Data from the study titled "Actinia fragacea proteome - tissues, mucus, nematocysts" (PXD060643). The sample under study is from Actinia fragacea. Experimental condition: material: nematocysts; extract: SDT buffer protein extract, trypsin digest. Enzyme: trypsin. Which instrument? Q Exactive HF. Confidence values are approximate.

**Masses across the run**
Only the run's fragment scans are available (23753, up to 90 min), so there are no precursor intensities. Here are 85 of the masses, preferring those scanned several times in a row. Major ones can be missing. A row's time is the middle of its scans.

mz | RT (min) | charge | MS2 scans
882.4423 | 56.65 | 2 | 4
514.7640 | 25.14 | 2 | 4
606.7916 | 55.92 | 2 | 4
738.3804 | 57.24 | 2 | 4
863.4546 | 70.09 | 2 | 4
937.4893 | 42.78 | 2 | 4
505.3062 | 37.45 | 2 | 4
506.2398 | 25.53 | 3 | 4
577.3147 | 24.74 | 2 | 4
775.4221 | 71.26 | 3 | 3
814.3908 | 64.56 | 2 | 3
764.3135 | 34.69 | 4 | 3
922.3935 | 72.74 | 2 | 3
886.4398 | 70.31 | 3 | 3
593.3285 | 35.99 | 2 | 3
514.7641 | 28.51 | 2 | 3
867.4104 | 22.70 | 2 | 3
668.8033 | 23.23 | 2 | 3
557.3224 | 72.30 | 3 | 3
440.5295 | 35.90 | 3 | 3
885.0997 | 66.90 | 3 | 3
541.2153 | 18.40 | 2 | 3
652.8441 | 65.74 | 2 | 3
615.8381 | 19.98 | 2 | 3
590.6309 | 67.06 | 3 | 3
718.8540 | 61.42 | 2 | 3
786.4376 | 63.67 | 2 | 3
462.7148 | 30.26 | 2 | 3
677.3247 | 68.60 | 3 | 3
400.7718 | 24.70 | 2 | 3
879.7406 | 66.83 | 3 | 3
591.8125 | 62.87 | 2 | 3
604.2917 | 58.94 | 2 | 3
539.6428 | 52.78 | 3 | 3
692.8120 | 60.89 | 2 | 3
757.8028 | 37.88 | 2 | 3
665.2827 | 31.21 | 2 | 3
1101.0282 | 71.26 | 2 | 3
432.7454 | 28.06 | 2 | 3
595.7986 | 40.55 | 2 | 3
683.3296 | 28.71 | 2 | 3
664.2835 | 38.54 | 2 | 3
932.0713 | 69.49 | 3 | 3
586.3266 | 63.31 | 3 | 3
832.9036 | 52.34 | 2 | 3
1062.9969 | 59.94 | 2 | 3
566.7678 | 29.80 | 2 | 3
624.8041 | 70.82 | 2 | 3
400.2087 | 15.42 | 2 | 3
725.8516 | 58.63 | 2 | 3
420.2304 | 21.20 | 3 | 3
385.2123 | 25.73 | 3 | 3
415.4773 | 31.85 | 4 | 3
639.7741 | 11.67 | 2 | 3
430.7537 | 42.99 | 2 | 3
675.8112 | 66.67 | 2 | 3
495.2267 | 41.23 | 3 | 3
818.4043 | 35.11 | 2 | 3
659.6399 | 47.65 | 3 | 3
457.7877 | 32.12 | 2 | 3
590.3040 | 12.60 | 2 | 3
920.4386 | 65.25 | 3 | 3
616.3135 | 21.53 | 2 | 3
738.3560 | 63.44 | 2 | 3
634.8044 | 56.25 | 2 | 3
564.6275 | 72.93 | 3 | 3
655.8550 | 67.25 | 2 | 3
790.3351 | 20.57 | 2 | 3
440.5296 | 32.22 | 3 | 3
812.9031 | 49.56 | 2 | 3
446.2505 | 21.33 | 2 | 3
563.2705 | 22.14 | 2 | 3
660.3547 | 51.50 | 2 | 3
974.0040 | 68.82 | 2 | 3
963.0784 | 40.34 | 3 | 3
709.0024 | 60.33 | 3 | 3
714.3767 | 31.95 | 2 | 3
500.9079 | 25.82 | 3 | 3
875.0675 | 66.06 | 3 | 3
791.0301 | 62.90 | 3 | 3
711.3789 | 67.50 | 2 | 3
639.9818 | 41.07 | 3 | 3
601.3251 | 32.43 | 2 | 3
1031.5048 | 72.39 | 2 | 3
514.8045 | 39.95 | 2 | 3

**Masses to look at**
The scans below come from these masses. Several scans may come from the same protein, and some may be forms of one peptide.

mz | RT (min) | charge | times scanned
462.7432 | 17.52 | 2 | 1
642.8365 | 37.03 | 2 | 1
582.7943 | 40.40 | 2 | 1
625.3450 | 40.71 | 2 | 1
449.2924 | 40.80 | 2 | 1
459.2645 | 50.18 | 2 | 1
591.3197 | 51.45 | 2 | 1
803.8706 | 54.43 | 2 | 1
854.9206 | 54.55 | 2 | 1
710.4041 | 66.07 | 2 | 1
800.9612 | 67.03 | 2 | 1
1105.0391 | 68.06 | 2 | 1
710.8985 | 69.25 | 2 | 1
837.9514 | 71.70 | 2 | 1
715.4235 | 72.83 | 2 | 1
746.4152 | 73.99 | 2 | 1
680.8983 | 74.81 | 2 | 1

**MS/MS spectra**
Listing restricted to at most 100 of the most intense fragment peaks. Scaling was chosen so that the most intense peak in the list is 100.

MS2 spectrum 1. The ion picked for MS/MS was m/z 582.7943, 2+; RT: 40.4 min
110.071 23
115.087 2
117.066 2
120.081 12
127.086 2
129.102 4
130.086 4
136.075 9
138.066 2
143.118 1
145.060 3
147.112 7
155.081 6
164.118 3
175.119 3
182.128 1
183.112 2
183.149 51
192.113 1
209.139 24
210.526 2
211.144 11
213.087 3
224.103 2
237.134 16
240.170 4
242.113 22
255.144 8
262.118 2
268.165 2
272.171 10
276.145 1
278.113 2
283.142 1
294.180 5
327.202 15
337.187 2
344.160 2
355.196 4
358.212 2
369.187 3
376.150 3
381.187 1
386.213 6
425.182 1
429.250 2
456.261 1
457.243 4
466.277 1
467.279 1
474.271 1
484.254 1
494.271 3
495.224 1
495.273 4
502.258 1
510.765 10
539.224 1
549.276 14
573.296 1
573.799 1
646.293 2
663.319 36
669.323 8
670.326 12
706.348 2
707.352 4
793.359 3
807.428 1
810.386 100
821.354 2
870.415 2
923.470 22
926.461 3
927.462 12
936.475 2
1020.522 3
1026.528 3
Explained peaks: 810.386 (y6), 183.149 (int PI-CO), 663.319 (y5), 242.113 (b3), 923.470 (y7), 327.202 (a4), 549.276 (y4), 120.081 (imm(F)), 211.144 (int PI), 510.765 (y8^2+), 272.171 (y2), 136.075 (imm(Y)), 255.144 (y2-NH3), 386.213 (y3), 155.081 (int GP), 355.196 (b4), 175.119 (y1), 1020.522 (y8), 793.359 (y6-NH3), 369.187 (y3-NH3), 145.060 (b2), 646.293 (y5-NH3), 224.103 (b3-H2O), 268.165 (int GPI), 358.212 (int PIF), 117.066 (a2), 127.086 (int GP-CO), 337.187 (b4-H2O), 278.113 (int NY), 262.118 (int FN), 425.182 (int FNY), 539.224 (int FNYN), 484.254 (b5-H2O)
Peptide call: SGPIFNYNPR (prob. 99%)
Source protein: Uncharacterized protein LOC116294019 (LOC116294019, A0A6P8HLZ1, Actinia tenebrosa)
Probable second peptide in the scan: HVSGIPDYFK, 2+, precursor 581.80. Ions: 147.112 (y1), 237.134 (b2), 294.180 (y2), 381.187 (b4), 457.243 (y3), 494.271 (b5), 669.323 (y5), 706.348 (b7), 926.461 (y8)

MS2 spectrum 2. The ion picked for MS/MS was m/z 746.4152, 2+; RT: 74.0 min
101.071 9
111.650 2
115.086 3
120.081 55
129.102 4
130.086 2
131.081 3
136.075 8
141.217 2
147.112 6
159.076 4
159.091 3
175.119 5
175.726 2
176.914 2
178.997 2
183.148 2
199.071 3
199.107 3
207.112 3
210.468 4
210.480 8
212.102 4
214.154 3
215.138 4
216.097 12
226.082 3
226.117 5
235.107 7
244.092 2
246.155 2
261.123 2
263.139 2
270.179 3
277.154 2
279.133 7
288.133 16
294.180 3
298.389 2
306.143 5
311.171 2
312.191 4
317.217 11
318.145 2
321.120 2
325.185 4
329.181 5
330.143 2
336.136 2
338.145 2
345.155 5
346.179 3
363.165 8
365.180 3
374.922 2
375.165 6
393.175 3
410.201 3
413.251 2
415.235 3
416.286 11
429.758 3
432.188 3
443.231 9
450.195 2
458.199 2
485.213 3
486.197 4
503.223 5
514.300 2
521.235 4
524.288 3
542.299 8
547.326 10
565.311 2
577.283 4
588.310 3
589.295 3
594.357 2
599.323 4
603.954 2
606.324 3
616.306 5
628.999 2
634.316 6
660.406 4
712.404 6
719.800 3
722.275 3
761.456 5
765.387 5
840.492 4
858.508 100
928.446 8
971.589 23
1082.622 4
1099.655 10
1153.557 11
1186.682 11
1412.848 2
Explained peaks: 858.508 (y8), 120.081 (imm(F)), 971.589 (y9), 288.133 (b3-H2O), 216.097 (int SQ), 1186.682 (y11), 416.286 (y4), 317.217 (y3), 547.326 (y5), 1099.655 (y10), 101.071 (imm(Q)), 443.231 (int PTLM), 363.165 (int FSQ), 542.299 (int PTLMV), 235.107 (int SF), 375.165 (b4-H2O), 634.316 (b6), 147.112 (y1), 306.143 (b3), 345.155 (int FSQ-H2O), 761.456 (y7), 616.306 (b6-H2O), 329.181 (int SQL), 503.223 (b5-H2O), 660.406 (y6), 129.102 (y1-H2O), 159.076 (b2), 1082.622 (y10-NH3), 599.323 (int PTLMVG), 521.235 (b5), 840.492 (y8-H2O), 312.191 (int LPT), 215.138 (int TL), 606.324 (a6), 346.179 (int TLM), 393.175 (b4), 294.180 (int LPT-H2O), 207.112 (int SF-CO), 429.758 (y8^2+), 365.180 (a4), 199.107 (int PT), 270.179 (int VGL), 131.081 (a2), 311.171 (int SQL-H2O), 450.195 (int SFSQ), 130.086 (y1-NH3)
Peptide call: ASFSQLPTLMVGLK (prob. 99%)
Source protein: Uncharacterized protein LOC116294019 (LOC116294019, A0A6P8HLZ1, Actinia tenebrosa)

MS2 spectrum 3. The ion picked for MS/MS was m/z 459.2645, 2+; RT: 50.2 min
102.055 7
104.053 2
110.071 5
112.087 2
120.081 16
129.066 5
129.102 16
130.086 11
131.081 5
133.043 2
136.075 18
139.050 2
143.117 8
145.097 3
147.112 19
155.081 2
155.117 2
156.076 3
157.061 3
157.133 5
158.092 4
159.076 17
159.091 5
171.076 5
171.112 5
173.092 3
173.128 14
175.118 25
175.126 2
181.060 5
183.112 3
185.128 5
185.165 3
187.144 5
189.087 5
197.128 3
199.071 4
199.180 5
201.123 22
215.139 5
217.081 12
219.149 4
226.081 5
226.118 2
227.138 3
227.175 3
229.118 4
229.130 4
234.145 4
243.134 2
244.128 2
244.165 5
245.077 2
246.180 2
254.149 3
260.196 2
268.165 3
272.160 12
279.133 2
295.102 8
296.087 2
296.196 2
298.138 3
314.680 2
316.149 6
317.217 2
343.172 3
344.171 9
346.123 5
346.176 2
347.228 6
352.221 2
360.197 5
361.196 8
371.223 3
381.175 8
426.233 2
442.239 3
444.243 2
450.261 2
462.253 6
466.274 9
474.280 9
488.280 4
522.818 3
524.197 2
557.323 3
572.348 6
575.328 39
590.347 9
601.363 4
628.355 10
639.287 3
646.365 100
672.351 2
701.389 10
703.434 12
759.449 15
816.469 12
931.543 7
Explained peaks: 646.365 (y5), 575.328 (y4), 175.118 (y1), 159.076 (b2), 759.449 (y6), 272.160 (b3), 816.469 (y7), 628.355 (y5-H2O), 474.280 (y3), 344.171 (y2-NH3), 143.117 (int GI-CO), 361.196 (y2), 185.128 (int IA), 157.133 (int IA-CO), 244.165 (a3), 187.144 (int TL-CO), 171.112 (int GI), 131.081 (a2), 159.091 (imm(W)), 215.139 (int TL), 158.092 (y1-NH3), 371.223 (y6-H2O^2+), 173.092 (int AT), 557.323 (b6), 197.128 (int TL-H2O), 254.149 (b3-H2O), 145.097 (int AT-CO), 426.233 (b5-H2O), 112.087 (imm(R-NH3)), 444.243 (b5), 155.081 (int AT-H2O), 450.261 (precursor-H2O^2+), 314.680 (y5-H2O^2+)
Peptide call: TGIATLWR (prob. 50%) or TGLATLWR (prob. 50%)
These differ only by I and L, which have the same mass.
Source protein: Uncharacterized protein LOC116294019 (LOC116294019, A0A6P8HLZ1, Actinia tenebrosa)

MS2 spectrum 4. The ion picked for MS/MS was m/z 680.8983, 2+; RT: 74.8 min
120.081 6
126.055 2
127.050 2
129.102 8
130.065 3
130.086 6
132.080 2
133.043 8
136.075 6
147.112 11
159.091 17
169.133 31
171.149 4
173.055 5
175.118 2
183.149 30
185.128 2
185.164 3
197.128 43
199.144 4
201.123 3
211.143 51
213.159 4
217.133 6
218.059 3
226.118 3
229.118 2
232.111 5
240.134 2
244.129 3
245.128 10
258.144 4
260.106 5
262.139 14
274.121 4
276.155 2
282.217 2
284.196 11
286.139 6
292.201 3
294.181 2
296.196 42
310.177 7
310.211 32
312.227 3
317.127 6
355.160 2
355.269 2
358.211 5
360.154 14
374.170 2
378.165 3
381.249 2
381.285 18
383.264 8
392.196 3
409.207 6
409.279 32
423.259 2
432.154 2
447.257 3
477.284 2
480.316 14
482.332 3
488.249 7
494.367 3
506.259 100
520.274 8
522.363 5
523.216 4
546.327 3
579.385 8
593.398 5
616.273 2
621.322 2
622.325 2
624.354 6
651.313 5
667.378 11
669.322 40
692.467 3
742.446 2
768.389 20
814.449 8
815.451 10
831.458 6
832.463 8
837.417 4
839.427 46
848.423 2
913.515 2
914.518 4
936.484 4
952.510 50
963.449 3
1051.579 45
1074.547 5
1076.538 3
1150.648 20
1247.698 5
Explained peaks: 506.259 (y4), 211.143 (b2), 952.510 (y8), 839.427 (y7), 1051.579 (y9), 197.128 (int PV), 296.196 (int PVV), 669.322 (y5), 310.211 (b3), 409.279 (b4), 169.133 (int PV-CO), 183.149 (a2), 768.389 (y6), 1150.648 (y10), 381.285 (a4), 360.154 (int PFD), 480.316 (int PVVLA), 262.139 (y2), 284.196 (int VLA), 147.112 (y1), 245.128 (int PF), 383.264 (int VVLA), 579.385 (int PVVLAV), 129.102 (y1-H2O), 488.249 (y4-H2O), 409.207 (y3), 624.354 (y11^2+), 130.086 (y1-NH3), 120.081 (imm(F)), 217.133 (int PF-CO), 136.075 (imm(Y)), 1247.698 (y11), 651.313 (y5-H2O), 522.363 (b5), 593.398 (b6), 523.216 (int YPFD), 199.144 (int VV), 171.149 (int VV-CO), 213.159 (int VL), 494.367 (a5), 447.257 (int LAVY), 185.164 (int VL-CO), 692.467 (b7), 292.201 (b3-H2O), 312.227 (int VVL), 244.129 (y2-H2O), 185.128 (int LA), 282.217 (a3)
Peptide call: LPVVLAVYPFDK (prob. 99%)
Source protein: Uncharacterized protein LOC116294019 (LOC116294019, A0A6P8HLZ1, Actinia tenebrosa)

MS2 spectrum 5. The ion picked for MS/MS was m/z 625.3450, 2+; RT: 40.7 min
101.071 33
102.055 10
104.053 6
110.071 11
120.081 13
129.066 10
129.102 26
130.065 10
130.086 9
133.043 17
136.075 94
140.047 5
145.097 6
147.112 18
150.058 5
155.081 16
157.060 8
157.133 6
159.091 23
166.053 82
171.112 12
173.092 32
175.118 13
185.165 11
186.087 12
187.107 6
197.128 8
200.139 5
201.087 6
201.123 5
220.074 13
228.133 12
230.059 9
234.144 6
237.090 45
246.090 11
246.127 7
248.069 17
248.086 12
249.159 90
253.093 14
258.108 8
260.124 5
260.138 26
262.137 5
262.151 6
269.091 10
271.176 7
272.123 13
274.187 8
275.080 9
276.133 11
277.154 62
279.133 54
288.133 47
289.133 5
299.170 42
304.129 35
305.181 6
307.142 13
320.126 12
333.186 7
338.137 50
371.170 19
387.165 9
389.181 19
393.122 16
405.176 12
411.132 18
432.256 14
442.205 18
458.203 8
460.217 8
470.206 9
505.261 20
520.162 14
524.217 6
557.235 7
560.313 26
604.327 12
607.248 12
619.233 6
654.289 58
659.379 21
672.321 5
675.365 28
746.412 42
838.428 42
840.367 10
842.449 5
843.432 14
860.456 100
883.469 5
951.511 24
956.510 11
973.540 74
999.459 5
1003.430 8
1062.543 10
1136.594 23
Explained peaks: 860.456 (y8), 136.075 (imm(Y)), 249.159 (a2), 973.540 (y9), 277.154 (b2), 746.412 (y7), 299.170 (int QVA), 101.071 (imm(Q)), 560.313 (y5), 1136.594 (y10), 659.379 (y6), 843.432 (y8-NH3), 432.256 (y4), 175.118 (y1), 956.510 (y9-NH3), 333.186 (y3), 262.151 (y2), 842.449 (y8-H2O)
Peptide call: LYINSVQVASR (prob. 90%)
Source protein: Uncharacterized protein LOC116294019 (LOC116294019, A0A6P8HLZ1, Actinia tenebrosa)

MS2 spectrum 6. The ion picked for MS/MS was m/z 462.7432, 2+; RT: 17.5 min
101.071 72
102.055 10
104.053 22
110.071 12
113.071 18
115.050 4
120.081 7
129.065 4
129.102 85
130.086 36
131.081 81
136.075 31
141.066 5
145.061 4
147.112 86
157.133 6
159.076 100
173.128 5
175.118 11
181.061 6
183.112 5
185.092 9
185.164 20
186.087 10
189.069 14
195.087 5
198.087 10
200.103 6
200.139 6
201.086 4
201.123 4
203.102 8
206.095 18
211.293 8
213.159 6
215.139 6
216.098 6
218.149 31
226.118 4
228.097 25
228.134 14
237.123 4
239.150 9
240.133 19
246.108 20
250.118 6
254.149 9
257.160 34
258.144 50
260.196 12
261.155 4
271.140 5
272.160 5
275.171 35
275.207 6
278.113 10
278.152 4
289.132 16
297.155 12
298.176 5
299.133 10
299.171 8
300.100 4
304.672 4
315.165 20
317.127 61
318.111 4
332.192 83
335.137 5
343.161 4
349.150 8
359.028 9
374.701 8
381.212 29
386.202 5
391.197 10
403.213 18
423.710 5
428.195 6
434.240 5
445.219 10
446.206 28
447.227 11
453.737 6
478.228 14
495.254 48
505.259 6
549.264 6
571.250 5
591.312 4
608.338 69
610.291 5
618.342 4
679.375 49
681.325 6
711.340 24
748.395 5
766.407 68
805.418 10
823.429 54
Explained peaks: 159.076 (b2), 147.112 (y1), 129.102 (y1-H2O), 131.081 (a2), 608.338 (y5), 766.407 (y7), 823.429 (y8), 679.375 (y6), 495.254 (y4), 130.086 (y1-NH3), 218.149 (y2), 136.075 (imm(Y)), 381.212 (y3), 228.097 (b3-H2O), 246.108 (b3), 403.213 (y8-H2O^2+), 228.134 (int LN), 478.228 (y4-NH3), 198.087 (int GSA-H2O), 278.113 (int NY), 391.197 (int LNY), 299.133 (b4-H2O), 805.418 (y8-H2O), 254.149 (int SAL-H2O), 299.171 (int ALN), 349.150 (int NYA), 374.701 (y7-H2O^2+), 216.098 (int GSA), 250.118 (int NY-CO), 200.139 (y2-H2O), 453.737 (precursor-H2O^2+), 141.066 (b2-H2O), 748.395 (y7-H2O), 386.202 (int SALN), 272.160 (int SAL), 591.312 (y5-NH3), 304.672 (y5^2+), 201.123 (y2-NH3), 145.061 (int GS)
Peptide call: TGSALNYAK (prob. 99%)
Source protein: Uncharacterized protein LOC116294019 (LOC116294019, A0A6P8HLZ1, Actinia tenebrosa)

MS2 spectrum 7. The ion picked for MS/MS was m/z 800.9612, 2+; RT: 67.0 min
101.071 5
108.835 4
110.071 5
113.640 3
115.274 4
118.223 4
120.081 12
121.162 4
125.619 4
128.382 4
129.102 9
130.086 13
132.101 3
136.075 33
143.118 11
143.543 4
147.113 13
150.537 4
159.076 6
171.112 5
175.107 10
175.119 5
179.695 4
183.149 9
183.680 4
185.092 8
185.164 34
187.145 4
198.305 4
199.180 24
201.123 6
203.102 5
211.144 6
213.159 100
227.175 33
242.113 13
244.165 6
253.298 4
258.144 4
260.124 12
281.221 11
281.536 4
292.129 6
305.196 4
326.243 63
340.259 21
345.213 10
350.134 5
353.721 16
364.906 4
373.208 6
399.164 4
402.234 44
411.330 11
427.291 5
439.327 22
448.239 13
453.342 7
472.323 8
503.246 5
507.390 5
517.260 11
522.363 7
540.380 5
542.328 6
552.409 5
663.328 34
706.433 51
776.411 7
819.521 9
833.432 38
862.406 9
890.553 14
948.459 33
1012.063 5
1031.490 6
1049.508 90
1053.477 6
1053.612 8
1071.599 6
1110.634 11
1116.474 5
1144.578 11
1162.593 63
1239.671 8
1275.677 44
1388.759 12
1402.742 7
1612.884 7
Explained peaks: 213.159 (b2), 1049.508 (y10), 326.243 (b3), 1162.593 (y11), 1275.677 (y12), 833.432 (y8), 185.164 (a2), 663.328 (y6), 948.459 (y9), 227.175 (int LI), 199.180 (int LI-CO), 439.327 (b4), 340.259 (int LIL), 147.113 (y1), 448.239 (y4), 130.086 (y1-NH3), 1388.759 (y13), 143.118 (int GI-CO), 1144.578 (y11-H2O), 411.330 (a4), 129.102 (y1-H2O), 776.411 (y7), 453.342 (int LILL), 201.123 (int IS), 1031.490 (y10-H2O), 101.071 (imm(Q)), 171.112 (int GI), 552.409 (b5), 258.144 (int GIS)
Peptide call: VLILLTDGISQDSVK (prob. 99%)
Source protein: Uncharacterized protein LOC116294019 (LOC116294019, A0A6P8HLZ1, Actinia tenebrosa)

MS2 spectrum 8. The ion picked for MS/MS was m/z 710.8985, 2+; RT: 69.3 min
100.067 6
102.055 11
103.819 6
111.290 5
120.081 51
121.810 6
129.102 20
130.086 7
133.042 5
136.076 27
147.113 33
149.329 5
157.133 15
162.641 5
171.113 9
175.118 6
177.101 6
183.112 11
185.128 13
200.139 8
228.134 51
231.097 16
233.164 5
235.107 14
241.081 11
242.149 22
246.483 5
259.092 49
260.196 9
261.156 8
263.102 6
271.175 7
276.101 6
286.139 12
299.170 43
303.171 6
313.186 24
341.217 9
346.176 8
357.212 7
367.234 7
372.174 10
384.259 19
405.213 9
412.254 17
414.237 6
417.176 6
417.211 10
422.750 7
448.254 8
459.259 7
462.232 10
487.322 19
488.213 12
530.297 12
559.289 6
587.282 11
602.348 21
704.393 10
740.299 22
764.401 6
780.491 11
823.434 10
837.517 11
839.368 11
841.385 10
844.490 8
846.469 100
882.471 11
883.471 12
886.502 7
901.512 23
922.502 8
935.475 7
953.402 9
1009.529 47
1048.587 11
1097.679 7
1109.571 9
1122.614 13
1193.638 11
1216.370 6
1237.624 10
Explained peaks: 846.469 (y8), 120.081 (imm(F)), 228.134 (b3), 1009.529 (y9), 299.170 (b4), 147.113 (y1), 136.076 (imm(Y)), 242.149 (int AVA), 602.348 (y6), 129.102 (y1-H2O), 487.322 (y5), 384.259 (a5), 412.254 (b5), 1122.614 (y10), 488.213 (int PFN[Deamidated]GA), 587.282 (int PFN[Deamidated]GAV), 341.217 (int GAVL), 260.196 (y2), 200.139 (a3), 130.086 (y1-NH3), 271.175 (a4), 417.176 (int PFN[Deamidated]G)
Peptide call: GAVALYPFN[Deamidated]GAVLK (prob. 99%)
Source protein: Uncharacterized protein LOC116294019 (LOC116294019, A0A6P8HLZ1, Actinia tenebrosa)

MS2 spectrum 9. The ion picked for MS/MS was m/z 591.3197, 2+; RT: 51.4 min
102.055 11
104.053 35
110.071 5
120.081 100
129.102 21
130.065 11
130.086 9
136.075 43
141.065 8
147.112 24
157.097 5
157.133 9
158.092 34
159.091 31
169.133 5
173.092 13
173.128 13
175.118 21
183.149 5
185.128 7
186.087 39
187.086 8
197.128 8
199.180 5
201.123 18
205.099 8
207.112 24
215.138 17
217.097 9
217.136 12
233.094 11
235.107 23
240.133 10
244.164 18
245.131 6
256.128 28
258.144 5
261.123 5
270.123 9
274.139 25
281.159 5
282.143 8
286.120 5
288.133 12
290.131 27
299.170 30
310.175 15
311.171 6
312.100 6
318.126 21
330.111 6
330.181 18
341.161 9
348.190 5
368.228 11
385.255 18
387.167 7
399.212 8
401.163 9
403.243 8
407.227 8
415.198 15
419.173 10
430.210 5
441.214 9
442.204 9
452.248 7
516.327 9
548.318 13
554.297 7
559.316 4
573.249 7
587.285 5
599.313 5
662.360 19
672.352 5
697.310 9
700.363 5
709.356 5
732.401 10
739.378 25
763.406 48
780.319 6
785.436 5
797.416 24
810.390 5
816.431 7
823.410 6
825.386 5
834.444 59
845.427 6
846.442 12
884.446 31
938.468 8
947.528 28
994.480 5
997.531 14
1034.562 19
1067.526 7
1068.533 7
Explained peaks: 120.081 (imm(F)), 834.444 (y7), 763.406 (y6), 136.075 (imm(Y)), 158.092 (y1-NH3), 947.528 (y8), 207.112 (a2), 235.107 (b2), 175.118 (y1), 1034.562 (y9), 662.360 (y5), 385.255 (y3), 330.181 (b3-H2O), 548.318 (y4), 368.228 (y3-NH3), 217.097 (b2-H2O), 816.431 (y7-H2O), 348.190 (b3)
Peptide call: FSLATNYPIR (prob. 99%)
Source protein: Uncharacterized protein LOC116294019 (LOC116294019, A0A6P8HLZ1, Actinia tenebrosa)

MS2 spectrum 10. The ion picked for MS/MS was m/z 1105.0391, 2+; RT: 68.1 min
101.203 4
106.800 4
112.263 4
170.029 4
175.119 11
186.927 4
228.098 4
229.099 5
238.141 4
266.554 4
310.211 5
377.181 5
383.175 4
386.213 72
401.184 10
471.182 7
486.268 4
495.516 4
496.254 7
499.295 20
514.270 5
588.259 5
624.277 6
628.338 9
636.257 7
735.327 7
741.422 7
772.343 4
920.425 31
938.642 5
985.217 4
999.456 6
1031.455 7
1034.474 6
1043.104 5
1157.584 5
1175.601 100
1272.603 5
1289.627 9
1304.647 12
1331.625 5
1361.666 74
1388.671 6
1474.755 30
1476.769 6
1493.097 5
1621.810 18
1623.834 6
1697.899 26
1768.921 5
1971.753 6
Explained peaks: 1175.601 (y10), 1361.666 (y12), 386.213 (y3), 1474.755 (y13), 499.295 (y4), 1621.810 (y14), 1304.647 (y11), 175.119 (y1), 628.338 (y5), 741.422 (y6), 735.327 (b7), 1034.474 (b10), 377.181 (int TQF), 1157.584 (y10-H2O), 588.259 (b6)
Peptide call: VDGSTQFLGEPSSYIEIPNR (prob. 99%)
Source protein: Uncharacterized protein LOC116294019 (LOC116294019, A0A6P8HLZ1, Actinia tenebrosa)

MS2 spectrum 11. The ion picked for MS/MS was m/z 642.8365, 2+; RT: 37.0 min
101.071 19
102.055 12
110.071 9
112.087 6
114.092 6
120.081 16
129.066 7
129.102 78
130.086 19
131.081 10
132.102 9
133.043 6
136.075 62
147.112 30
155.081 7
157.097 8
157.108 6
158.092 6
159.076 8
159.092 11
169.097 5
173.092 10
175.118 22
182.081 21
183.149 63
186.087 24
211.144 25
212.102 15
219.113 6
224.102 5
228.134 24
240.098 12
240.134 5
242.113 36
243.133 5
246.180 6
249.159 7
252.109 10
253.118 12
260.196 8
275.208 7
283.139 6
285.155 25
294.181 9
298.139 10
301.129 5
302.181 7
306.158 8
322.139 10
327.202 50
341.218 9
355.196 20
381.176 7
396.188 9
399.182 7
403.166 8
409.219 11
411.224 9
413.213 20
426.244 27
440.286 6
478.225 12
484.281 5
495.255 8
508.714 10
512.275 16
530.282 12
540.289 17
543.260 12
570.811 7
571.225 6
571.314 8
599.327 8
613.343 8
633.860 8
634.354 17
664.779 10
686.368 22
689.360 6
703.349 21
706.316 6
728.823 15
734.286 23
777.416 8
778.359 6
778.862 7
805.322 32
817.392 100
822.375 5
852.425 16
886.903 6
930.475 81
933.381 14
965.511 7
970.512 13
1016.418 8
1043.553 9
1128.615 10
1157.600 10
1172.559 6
Explained peaks: 817.392 (y7), 930.475 (y8), 136.075 (imm(Y)), 327.202 (a4), 242.113 (b3), 426.244 (y4), 175.118 (y1), 703.349 (y6), 355.196 (b4), 540.289 (y5), 409.219 (y4-NH3), 1043.553 (y9), 341.218 (int IIN), 571.314 (y10^2+ M+1), 570.811 (y10^2+), 157.108 (y1-H2O), 112.087 (imm(R-NH3)), 158.092 (y1-NH3), 224.102 (b3-H2O)
Peptide call: SGPIINYNPGPR (prob. 99%)
Source protein: Uncharacterized protein LOC116294019 (LOC116294019, A0A6P8HLZ1, Actinia tenebrosa)

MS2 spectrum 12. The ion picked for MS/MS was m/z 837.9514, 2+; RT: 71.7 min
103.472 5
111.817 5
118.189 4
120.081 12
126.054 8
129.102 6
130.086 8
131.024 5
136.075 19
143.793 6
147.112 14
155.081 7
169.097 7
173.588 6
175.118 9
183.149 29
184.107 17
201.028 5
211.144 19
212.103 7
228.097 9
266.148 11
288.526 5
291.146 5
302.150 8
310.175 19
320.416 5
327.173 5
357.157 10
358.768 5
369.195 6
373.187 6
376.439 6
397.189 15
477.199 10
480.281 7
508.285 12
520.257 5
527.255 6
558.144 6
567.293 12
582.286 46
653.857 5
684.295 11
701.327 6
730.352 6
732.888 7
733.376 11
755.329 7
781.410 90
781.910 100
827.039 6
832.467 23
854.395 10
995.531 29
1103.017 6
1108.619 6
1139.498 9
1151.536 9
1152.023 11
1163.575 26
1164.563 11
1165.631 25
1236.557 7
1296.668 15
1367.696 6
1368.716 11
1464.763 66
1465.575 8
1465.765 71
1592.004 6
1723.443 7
Explained peaks: 781.910 (y14^2+ M+1), 781.410 (y14^2+), 1465.765 (y13 M+1), 1464.763 (y13), 995.531 (y8), 183.149 (a2), 1165.631 (y10), 832.467 (y7), 136.075 (imm(Y)), 211.144 (b2), 1296.668 (y11), 397.189 (int PPAM), 567.293 (b6), 508.285 (y4), 266.148 (int PPA), 357.157 (int PAMG), 175.118 (y1), 302.150 (int MGI), 732.888 (y13^2+), 1367.696 (y12), 1108.619 (y9), 373.187 (int AMGI)
Peptide call: IPPAMGIYPLNGIYR (prob. 90%)
Source protein: Uncharacterized protein LOC116294019 (LOC116294019, A0A6P8HLZ1, Actinia tenebrosa)

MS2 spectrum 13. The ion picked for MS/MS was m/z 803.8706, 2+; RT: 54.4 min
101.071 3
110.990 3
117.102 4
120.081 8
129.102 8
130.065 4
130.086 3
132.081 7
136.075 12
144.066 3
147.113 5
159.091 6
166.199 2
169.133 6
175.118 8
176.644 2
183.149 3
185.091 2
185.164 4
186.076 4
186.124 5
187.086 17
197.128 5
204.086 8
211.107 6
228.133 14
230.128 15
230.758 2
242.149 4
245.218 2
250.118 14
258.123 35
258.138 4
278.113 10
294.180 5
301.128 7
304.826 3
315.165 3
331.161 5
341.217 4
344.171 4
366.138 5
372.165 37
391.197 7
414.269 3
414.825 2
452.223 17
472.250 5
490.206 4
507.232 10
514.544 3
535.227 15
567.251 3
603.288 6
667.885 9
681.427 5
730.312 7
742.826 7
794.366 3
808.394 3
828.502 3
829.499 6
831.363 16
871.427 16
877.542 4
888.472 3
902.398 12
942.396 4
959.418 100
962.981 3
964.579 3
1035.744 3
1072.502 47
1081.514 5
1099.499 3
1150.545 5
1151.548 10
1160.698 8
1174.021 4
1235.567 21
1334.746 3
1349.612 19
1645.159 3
Explained peaks: 959.418 (y8), 1072.502 (y9), 372.165 (b3), 258.123 (b2), 1235.567 (y10), 1349.612 (y11), 452.223 (y3), 831.363 (y6), 230.128 (a2), 535.227 (b4), 250.118 (int NY-CO), 136.075 (imm(Y)), 902.398 (y7), 507.232 (a4), 278.113 (int NY), 175.118 (y1), 301.128 (int WN), 730.312 (y5), 391.197 (int NYI), 159.091 (imm(W)), 942.396 (y8-NH3), 344.171 (a3), 242.149 (int IGA), 567.251 (y4)
Peptide call: AWNYIGATYDYNR (prob. 99%)
Source protein: Uncharacterized protein LOC116294019 (LOC116294019, A0A6P8HLZ1, Actinia tenebrosa)

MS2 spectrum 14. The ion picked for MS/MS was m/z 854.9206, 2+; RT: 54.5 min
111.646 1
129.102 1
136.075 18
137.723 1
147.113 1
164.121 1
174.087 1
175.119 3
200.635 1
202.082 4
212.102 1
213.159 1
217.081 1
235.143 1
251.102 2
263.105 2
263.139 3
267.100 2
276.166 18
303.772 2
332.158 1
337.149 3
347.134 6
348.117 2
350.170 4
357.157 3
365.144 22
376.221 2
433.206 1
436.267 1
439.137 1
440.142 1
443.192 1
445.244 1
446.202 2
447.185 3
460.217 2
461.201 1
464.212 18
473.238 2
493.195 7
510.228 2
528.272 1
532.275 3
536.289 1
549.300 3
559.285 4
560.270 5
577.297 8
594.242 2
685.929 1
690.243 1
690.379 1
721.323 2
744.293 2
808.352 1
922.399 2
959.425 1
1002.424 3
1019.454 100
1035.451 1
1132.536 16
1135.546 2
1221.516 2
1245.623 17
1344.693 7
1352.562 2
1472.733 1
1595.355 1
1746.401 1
Explained peaks: 1019.454 (y9), 365.144 (b3), 464.212 (b4), 276.166 (y2), 136.075 (imm(Y)), 1245.623 (y11), 1132.536 (y10), 577.297 (b5), 1344.693 (y12), 347.134 (b3-H2O), 560.270 (b5-NH3), 559.285 (b5-H2O), 202.082 (b2), 350.170 (int SYV), 263.139 (int YV), 337.149 (a3), 1002.424 (y9-NH3), 447.185 (b4-NH3), 175.119 (y1), 549.300 (a5), 348.117 (b3-NH3), 510.228 (y9^2+), 446.202 (b4-H2O), 922.399 (y8), 251.102 (int SY), 376.221 (int YVL), 721.323 (y6), 213.159 (int VL), 808.352 (y7), 332.158 (int SYV-H2O), 174.087 (a2), 212.102 (int PN), 690.379 (b6), 217.081 (int DT), 235.143 (int YV-CO)
Peptide call: NSYVLIPNSGC[Carbamidomethyl]LDTR (prob. 99%)
Source protein: Uncharacterized protein LOC116294019 (LOC116294019, A0A6P8HLZ1, Actinia tenebrosa)

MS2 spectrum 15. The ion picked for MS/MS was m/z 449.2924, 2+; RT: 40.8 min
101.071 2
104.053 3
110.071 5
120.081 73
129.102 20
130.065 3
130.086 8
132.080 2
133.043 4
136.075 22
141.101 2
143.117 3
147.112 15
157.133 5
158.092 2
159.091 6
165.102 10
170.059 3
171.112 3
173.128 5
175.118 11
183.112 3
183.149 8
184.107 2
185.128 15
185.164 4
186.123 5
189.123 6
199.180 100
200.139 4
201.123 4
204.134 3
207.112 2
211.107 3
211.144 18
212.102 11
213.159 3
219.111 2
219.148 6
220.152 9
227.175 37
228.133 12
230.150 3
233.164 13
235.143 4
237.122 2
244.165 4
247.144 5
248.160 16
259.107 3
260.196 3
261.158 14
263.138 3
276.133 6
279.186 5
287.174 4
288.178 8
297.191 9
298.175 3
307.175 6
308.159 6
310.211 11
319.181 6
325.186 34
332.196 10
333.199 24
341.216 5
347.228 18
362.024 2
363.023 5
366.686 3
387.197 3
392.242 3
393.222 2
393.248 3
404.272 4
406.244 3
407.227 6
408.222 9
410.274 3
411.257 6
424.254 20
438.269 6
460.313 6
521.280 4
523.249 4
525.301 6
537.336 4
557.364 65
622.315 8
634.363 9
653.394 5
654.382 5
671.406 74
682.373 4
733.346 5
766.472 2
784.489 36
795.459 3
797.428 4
Explained peaks: 199.180 (a2), 671.406 (y6), 557.364 (y5), 227.175 (b2), 784.489 (y7), 325.186 (int LNP), 424.254 (int NPLV), 129.102 (y1-H2O), 347.228 (y3), 211.144 (int PL), 248.160 (y2), 147.112 (y1), 228.133 (int LN), 212.102 (int NP), 310.211 (int PLV), 183.149 (int PL-CO), 130.086 (y1-NH3), 460.313 (y4), 411.257 (int PLVT), 438.269 (b4), 654.382 (y6-NH3), 341.216 (b3), 279.186 (y5^2+), 653.394 (y6-H2O), 173.128 (int VT-CO), 200.139 (int LN-CO), 185.164 (int LV-CO), 201.123 (int VT), 183.112 (int VT-H2O), 213.159 (int LV), 410.274 (a4), 230.150 (y2-H2O), 184.107 (int NP-CO), 766.472 (y7-H2O)
Peptide call: ILNPLVTK (prob. 99%)
Source protein: Uncharacterized protein LOC116294019 (LOC116294019, A0A6P8HLZ1, Actinia tenebrosa)

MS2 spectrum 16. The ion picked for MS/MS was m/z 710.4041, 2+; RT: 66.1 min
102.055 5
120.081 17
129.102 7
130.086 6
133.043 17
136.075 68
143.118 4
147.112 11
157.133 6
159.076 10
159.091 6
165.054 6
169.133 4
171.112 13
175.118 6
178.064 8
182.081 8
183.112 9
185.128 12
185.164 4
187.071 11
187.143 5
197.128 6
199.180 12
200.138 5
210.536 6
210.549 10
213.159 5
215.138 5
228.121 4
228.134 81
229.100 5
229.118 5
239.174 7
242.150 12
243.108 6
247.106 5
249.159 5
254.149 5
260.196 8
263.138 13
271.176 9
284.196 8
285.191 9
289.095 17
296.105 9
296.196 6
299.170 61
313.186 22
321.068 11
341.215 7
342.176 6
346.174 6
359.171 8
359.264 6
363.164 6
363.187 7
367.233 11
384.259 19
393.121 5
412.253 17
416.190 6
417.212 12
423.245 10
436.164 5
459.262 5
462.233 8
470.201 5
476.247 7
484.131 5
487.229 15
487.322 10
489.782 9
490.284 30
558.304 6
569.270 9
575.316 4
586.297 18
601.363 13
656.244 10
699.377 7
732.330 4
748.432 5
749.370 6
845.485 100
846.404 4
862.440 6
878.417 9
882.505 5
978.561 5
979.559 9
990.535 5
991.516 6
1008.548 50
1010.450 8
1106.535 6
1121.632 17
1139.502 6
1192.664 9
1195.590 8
Against scan 8, the neutral mass is about 0.99 Da lighter. The peaks in common include scan 8's b3, b4, b5, y1, y2 and y5. Shifted by that mass: that scan's y6 to 601.363, y8 to 845.485, y9 to 1008.548, y10 to 1121.632.
Explained peaks: 845.485 (y8), 228.134 (b3), 136.075 (imm(Y)), 299.170 (b4), 1008.548 (y9), 384.259 (a5), 586.297 (int PFNGAV), 412.253 (b5), 120.081 (imm(F)), 1121.632 (y10), 487.229 (int PFNGA), 171.112 (int AV), 601.363 (y6), 185.128 (int AL), 242.150 (int AVA), 147.112 (y1), 423.245 (y8^2+), 487.322 (y5), 1192.664 (y11), 271.176 (a4), 359.171 (int PFN), 260.196 (y2), 284.196 (int VAL), 341.215 (int GAVL), 129.102 (y1-H2O), 243.108 (int NGA), 130.086 (y1-NH3), 359.264 (y3), 342.176 (int NGAV), 416.190 (int PFNG), 157.133 (int AL-CO), 991.516 (y9-NH3), 748.432 (y7), 200.138 (a3), 213.159 (int VL), 143.118 (int AV-CO), 575.316 (b6), 185.164 (int VL-CO)
Peptide call: GAVALYPFNGAVLK (prob. 99%)
Source protein: Uncharacterized protein LOC116294019 (LOC116294019, A0A6P8HLZ1, Actinia tenebrosa)

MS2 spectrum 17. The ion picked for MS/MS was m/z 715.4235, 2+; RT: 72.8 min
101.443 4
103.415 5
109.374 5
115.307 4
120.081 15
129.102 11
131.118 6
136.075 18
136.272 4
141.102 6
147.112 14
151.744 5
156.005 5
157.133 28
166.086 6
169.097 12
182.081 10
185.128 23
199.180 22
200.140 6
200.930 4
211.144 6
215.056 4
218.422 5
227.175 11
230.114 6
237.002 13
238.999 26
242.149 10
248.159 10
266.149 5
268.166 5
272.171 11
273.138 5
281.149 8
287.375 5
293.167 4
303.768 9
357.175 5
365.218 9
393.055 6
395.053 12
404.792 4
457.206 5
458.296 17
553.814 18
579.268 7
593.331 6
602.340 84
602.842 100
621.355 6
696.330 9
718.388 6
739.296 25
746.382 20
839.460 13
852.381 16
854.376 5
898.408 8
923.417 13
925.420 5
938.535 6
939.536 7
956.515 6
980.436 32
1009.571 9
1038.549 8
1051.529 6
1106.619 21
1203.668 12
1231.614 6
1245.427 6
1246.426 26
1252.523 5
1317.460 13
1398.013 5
Explained peaks: 602.842 (y11^2+ M+1), 602.340 (y11^2+), 199.180 (a2), 1106.619 (y10), 553.814 (y10^2+), 136.075 (imm(Y)), 458.296 (y4), 120.081 (imm(F)), 147.112 (y1), 839.460 (y7), 1203.668 (y11), 129.102 (y1-H2O), 227.175 (b2), 248.159 (y2), 242.149 (int AVA), 365.218 (int PPAV), 1009.571 (y9), 939.536 (y8 M+1), 621.355 (y5), 938.535 (y8), 593.331 (y11-H2O^2+), 266.149 (int PPA), 268.166 (int PAV)
Peptide call: ILPPAVAFYPLTK (prob. 99%)
Source protein: Uncharacterized protein LOC116294019 (LOC116294019, A0A6P8HLZ1, Actinia tenebrosa)

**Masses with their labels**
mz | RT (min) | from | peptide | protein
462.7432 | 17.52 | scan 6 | TGSALNYAK | Uncharacterized protein LOC116294019 (A0A6P8HLZ1)
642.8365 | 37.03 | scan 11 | SGPIINYNPGPR | Uncharacterized protein LOC116294019 (A0A6P8HLZ1)
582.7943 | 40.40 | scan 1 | SGPIFNYNPR | Uncharacterized protein LOC116294019 (A0A6P8HLZ1)
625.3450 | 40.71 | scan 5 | LYINSVQVASR | Uncharacterized protein LOC116294019 (A0A6P8HLZ1)
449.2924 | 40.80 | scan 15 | ILNPLVTK | Uncharacterized protein LOC116294019 (A0A6P8HLZ1)
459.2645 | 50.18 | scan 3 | TGIATLWR (I or L uncertain) | Uncharacterized protein LOC116294019 (A0A6P8HLZ1)
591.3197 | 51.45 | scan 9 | FSLATNYPIR | Uncharacterized protein LOC116294019 (A0A6P8HLZ1)
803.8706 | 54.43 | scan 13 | AWNYIGATYDYNR | Uncharacterized protein LOC116294019 (A0A6P8HLZ1)
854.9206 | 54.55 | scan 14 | NSYVLIPNSGC[Carbamidomethyl]LDTR | Uncharacterized protein LOC116294019 (A0A6P8HLZ1)
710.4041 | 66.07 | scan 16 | GAVALYPFNGAVLK | Uncharacterized protein LOC116294019 (A0A6P8HLZ1)
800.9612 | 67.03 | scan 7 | VLILLTDGISQDSVK | Uncharacterized protein LOC116294019 (A0A6P8HLZ1)
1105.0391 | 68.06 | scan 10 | VDGSTQFLGEPSSYIEIPNR | Uncharacterized protein LOC116294019 (A0A6P8HLZ1)
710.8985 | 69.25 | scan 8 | GAVALYPFN[Deamidated]GAVLK | Uncharacterized protein LOC116294019 (A0A6P8HLZ1)
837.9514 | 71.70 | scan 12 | IPPAMGIYPLNGIYR | Uncharacterized protein LOC116294019 (A0A6P8HLZ1)
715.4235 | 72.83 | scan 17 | ILPPAVAFYPLTK | Uncharacterized protein LOC116294019 (A0A6P8HLZ1)
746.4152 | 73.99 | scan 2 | ASFSQLPTLMVGLK | Uncharacterized protein LOC116294019 (A0A6P8HLZ1)
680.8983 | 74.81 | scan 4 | LPVVLAVYPFDK | Uncharacterized protein LOC116294019 (A0A6P8HLZ1)

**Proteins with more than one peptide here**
- Scans 1, 2, 3, 4, 5, 6, 7, 8, 9, 10, 11, 12, 13, 14, 15, 16 and 17: 16 peptides of Uncharacterized protein LOC116294019 (LOC116294019, A0A6P8HLZ1, Actinia tenebrosa). These scans cover residues 1153-1160, 1233-1245, 1315-1324, 1462-1476, 1678-1689, 1759-1770, 2246-2256, 2261-2270, 2418-2426, 2881-2888, 2900-2913, 3572-3591, 3661-3673, 3872-3886, 3926-3939 and 4202-4216 of its 4238 residues.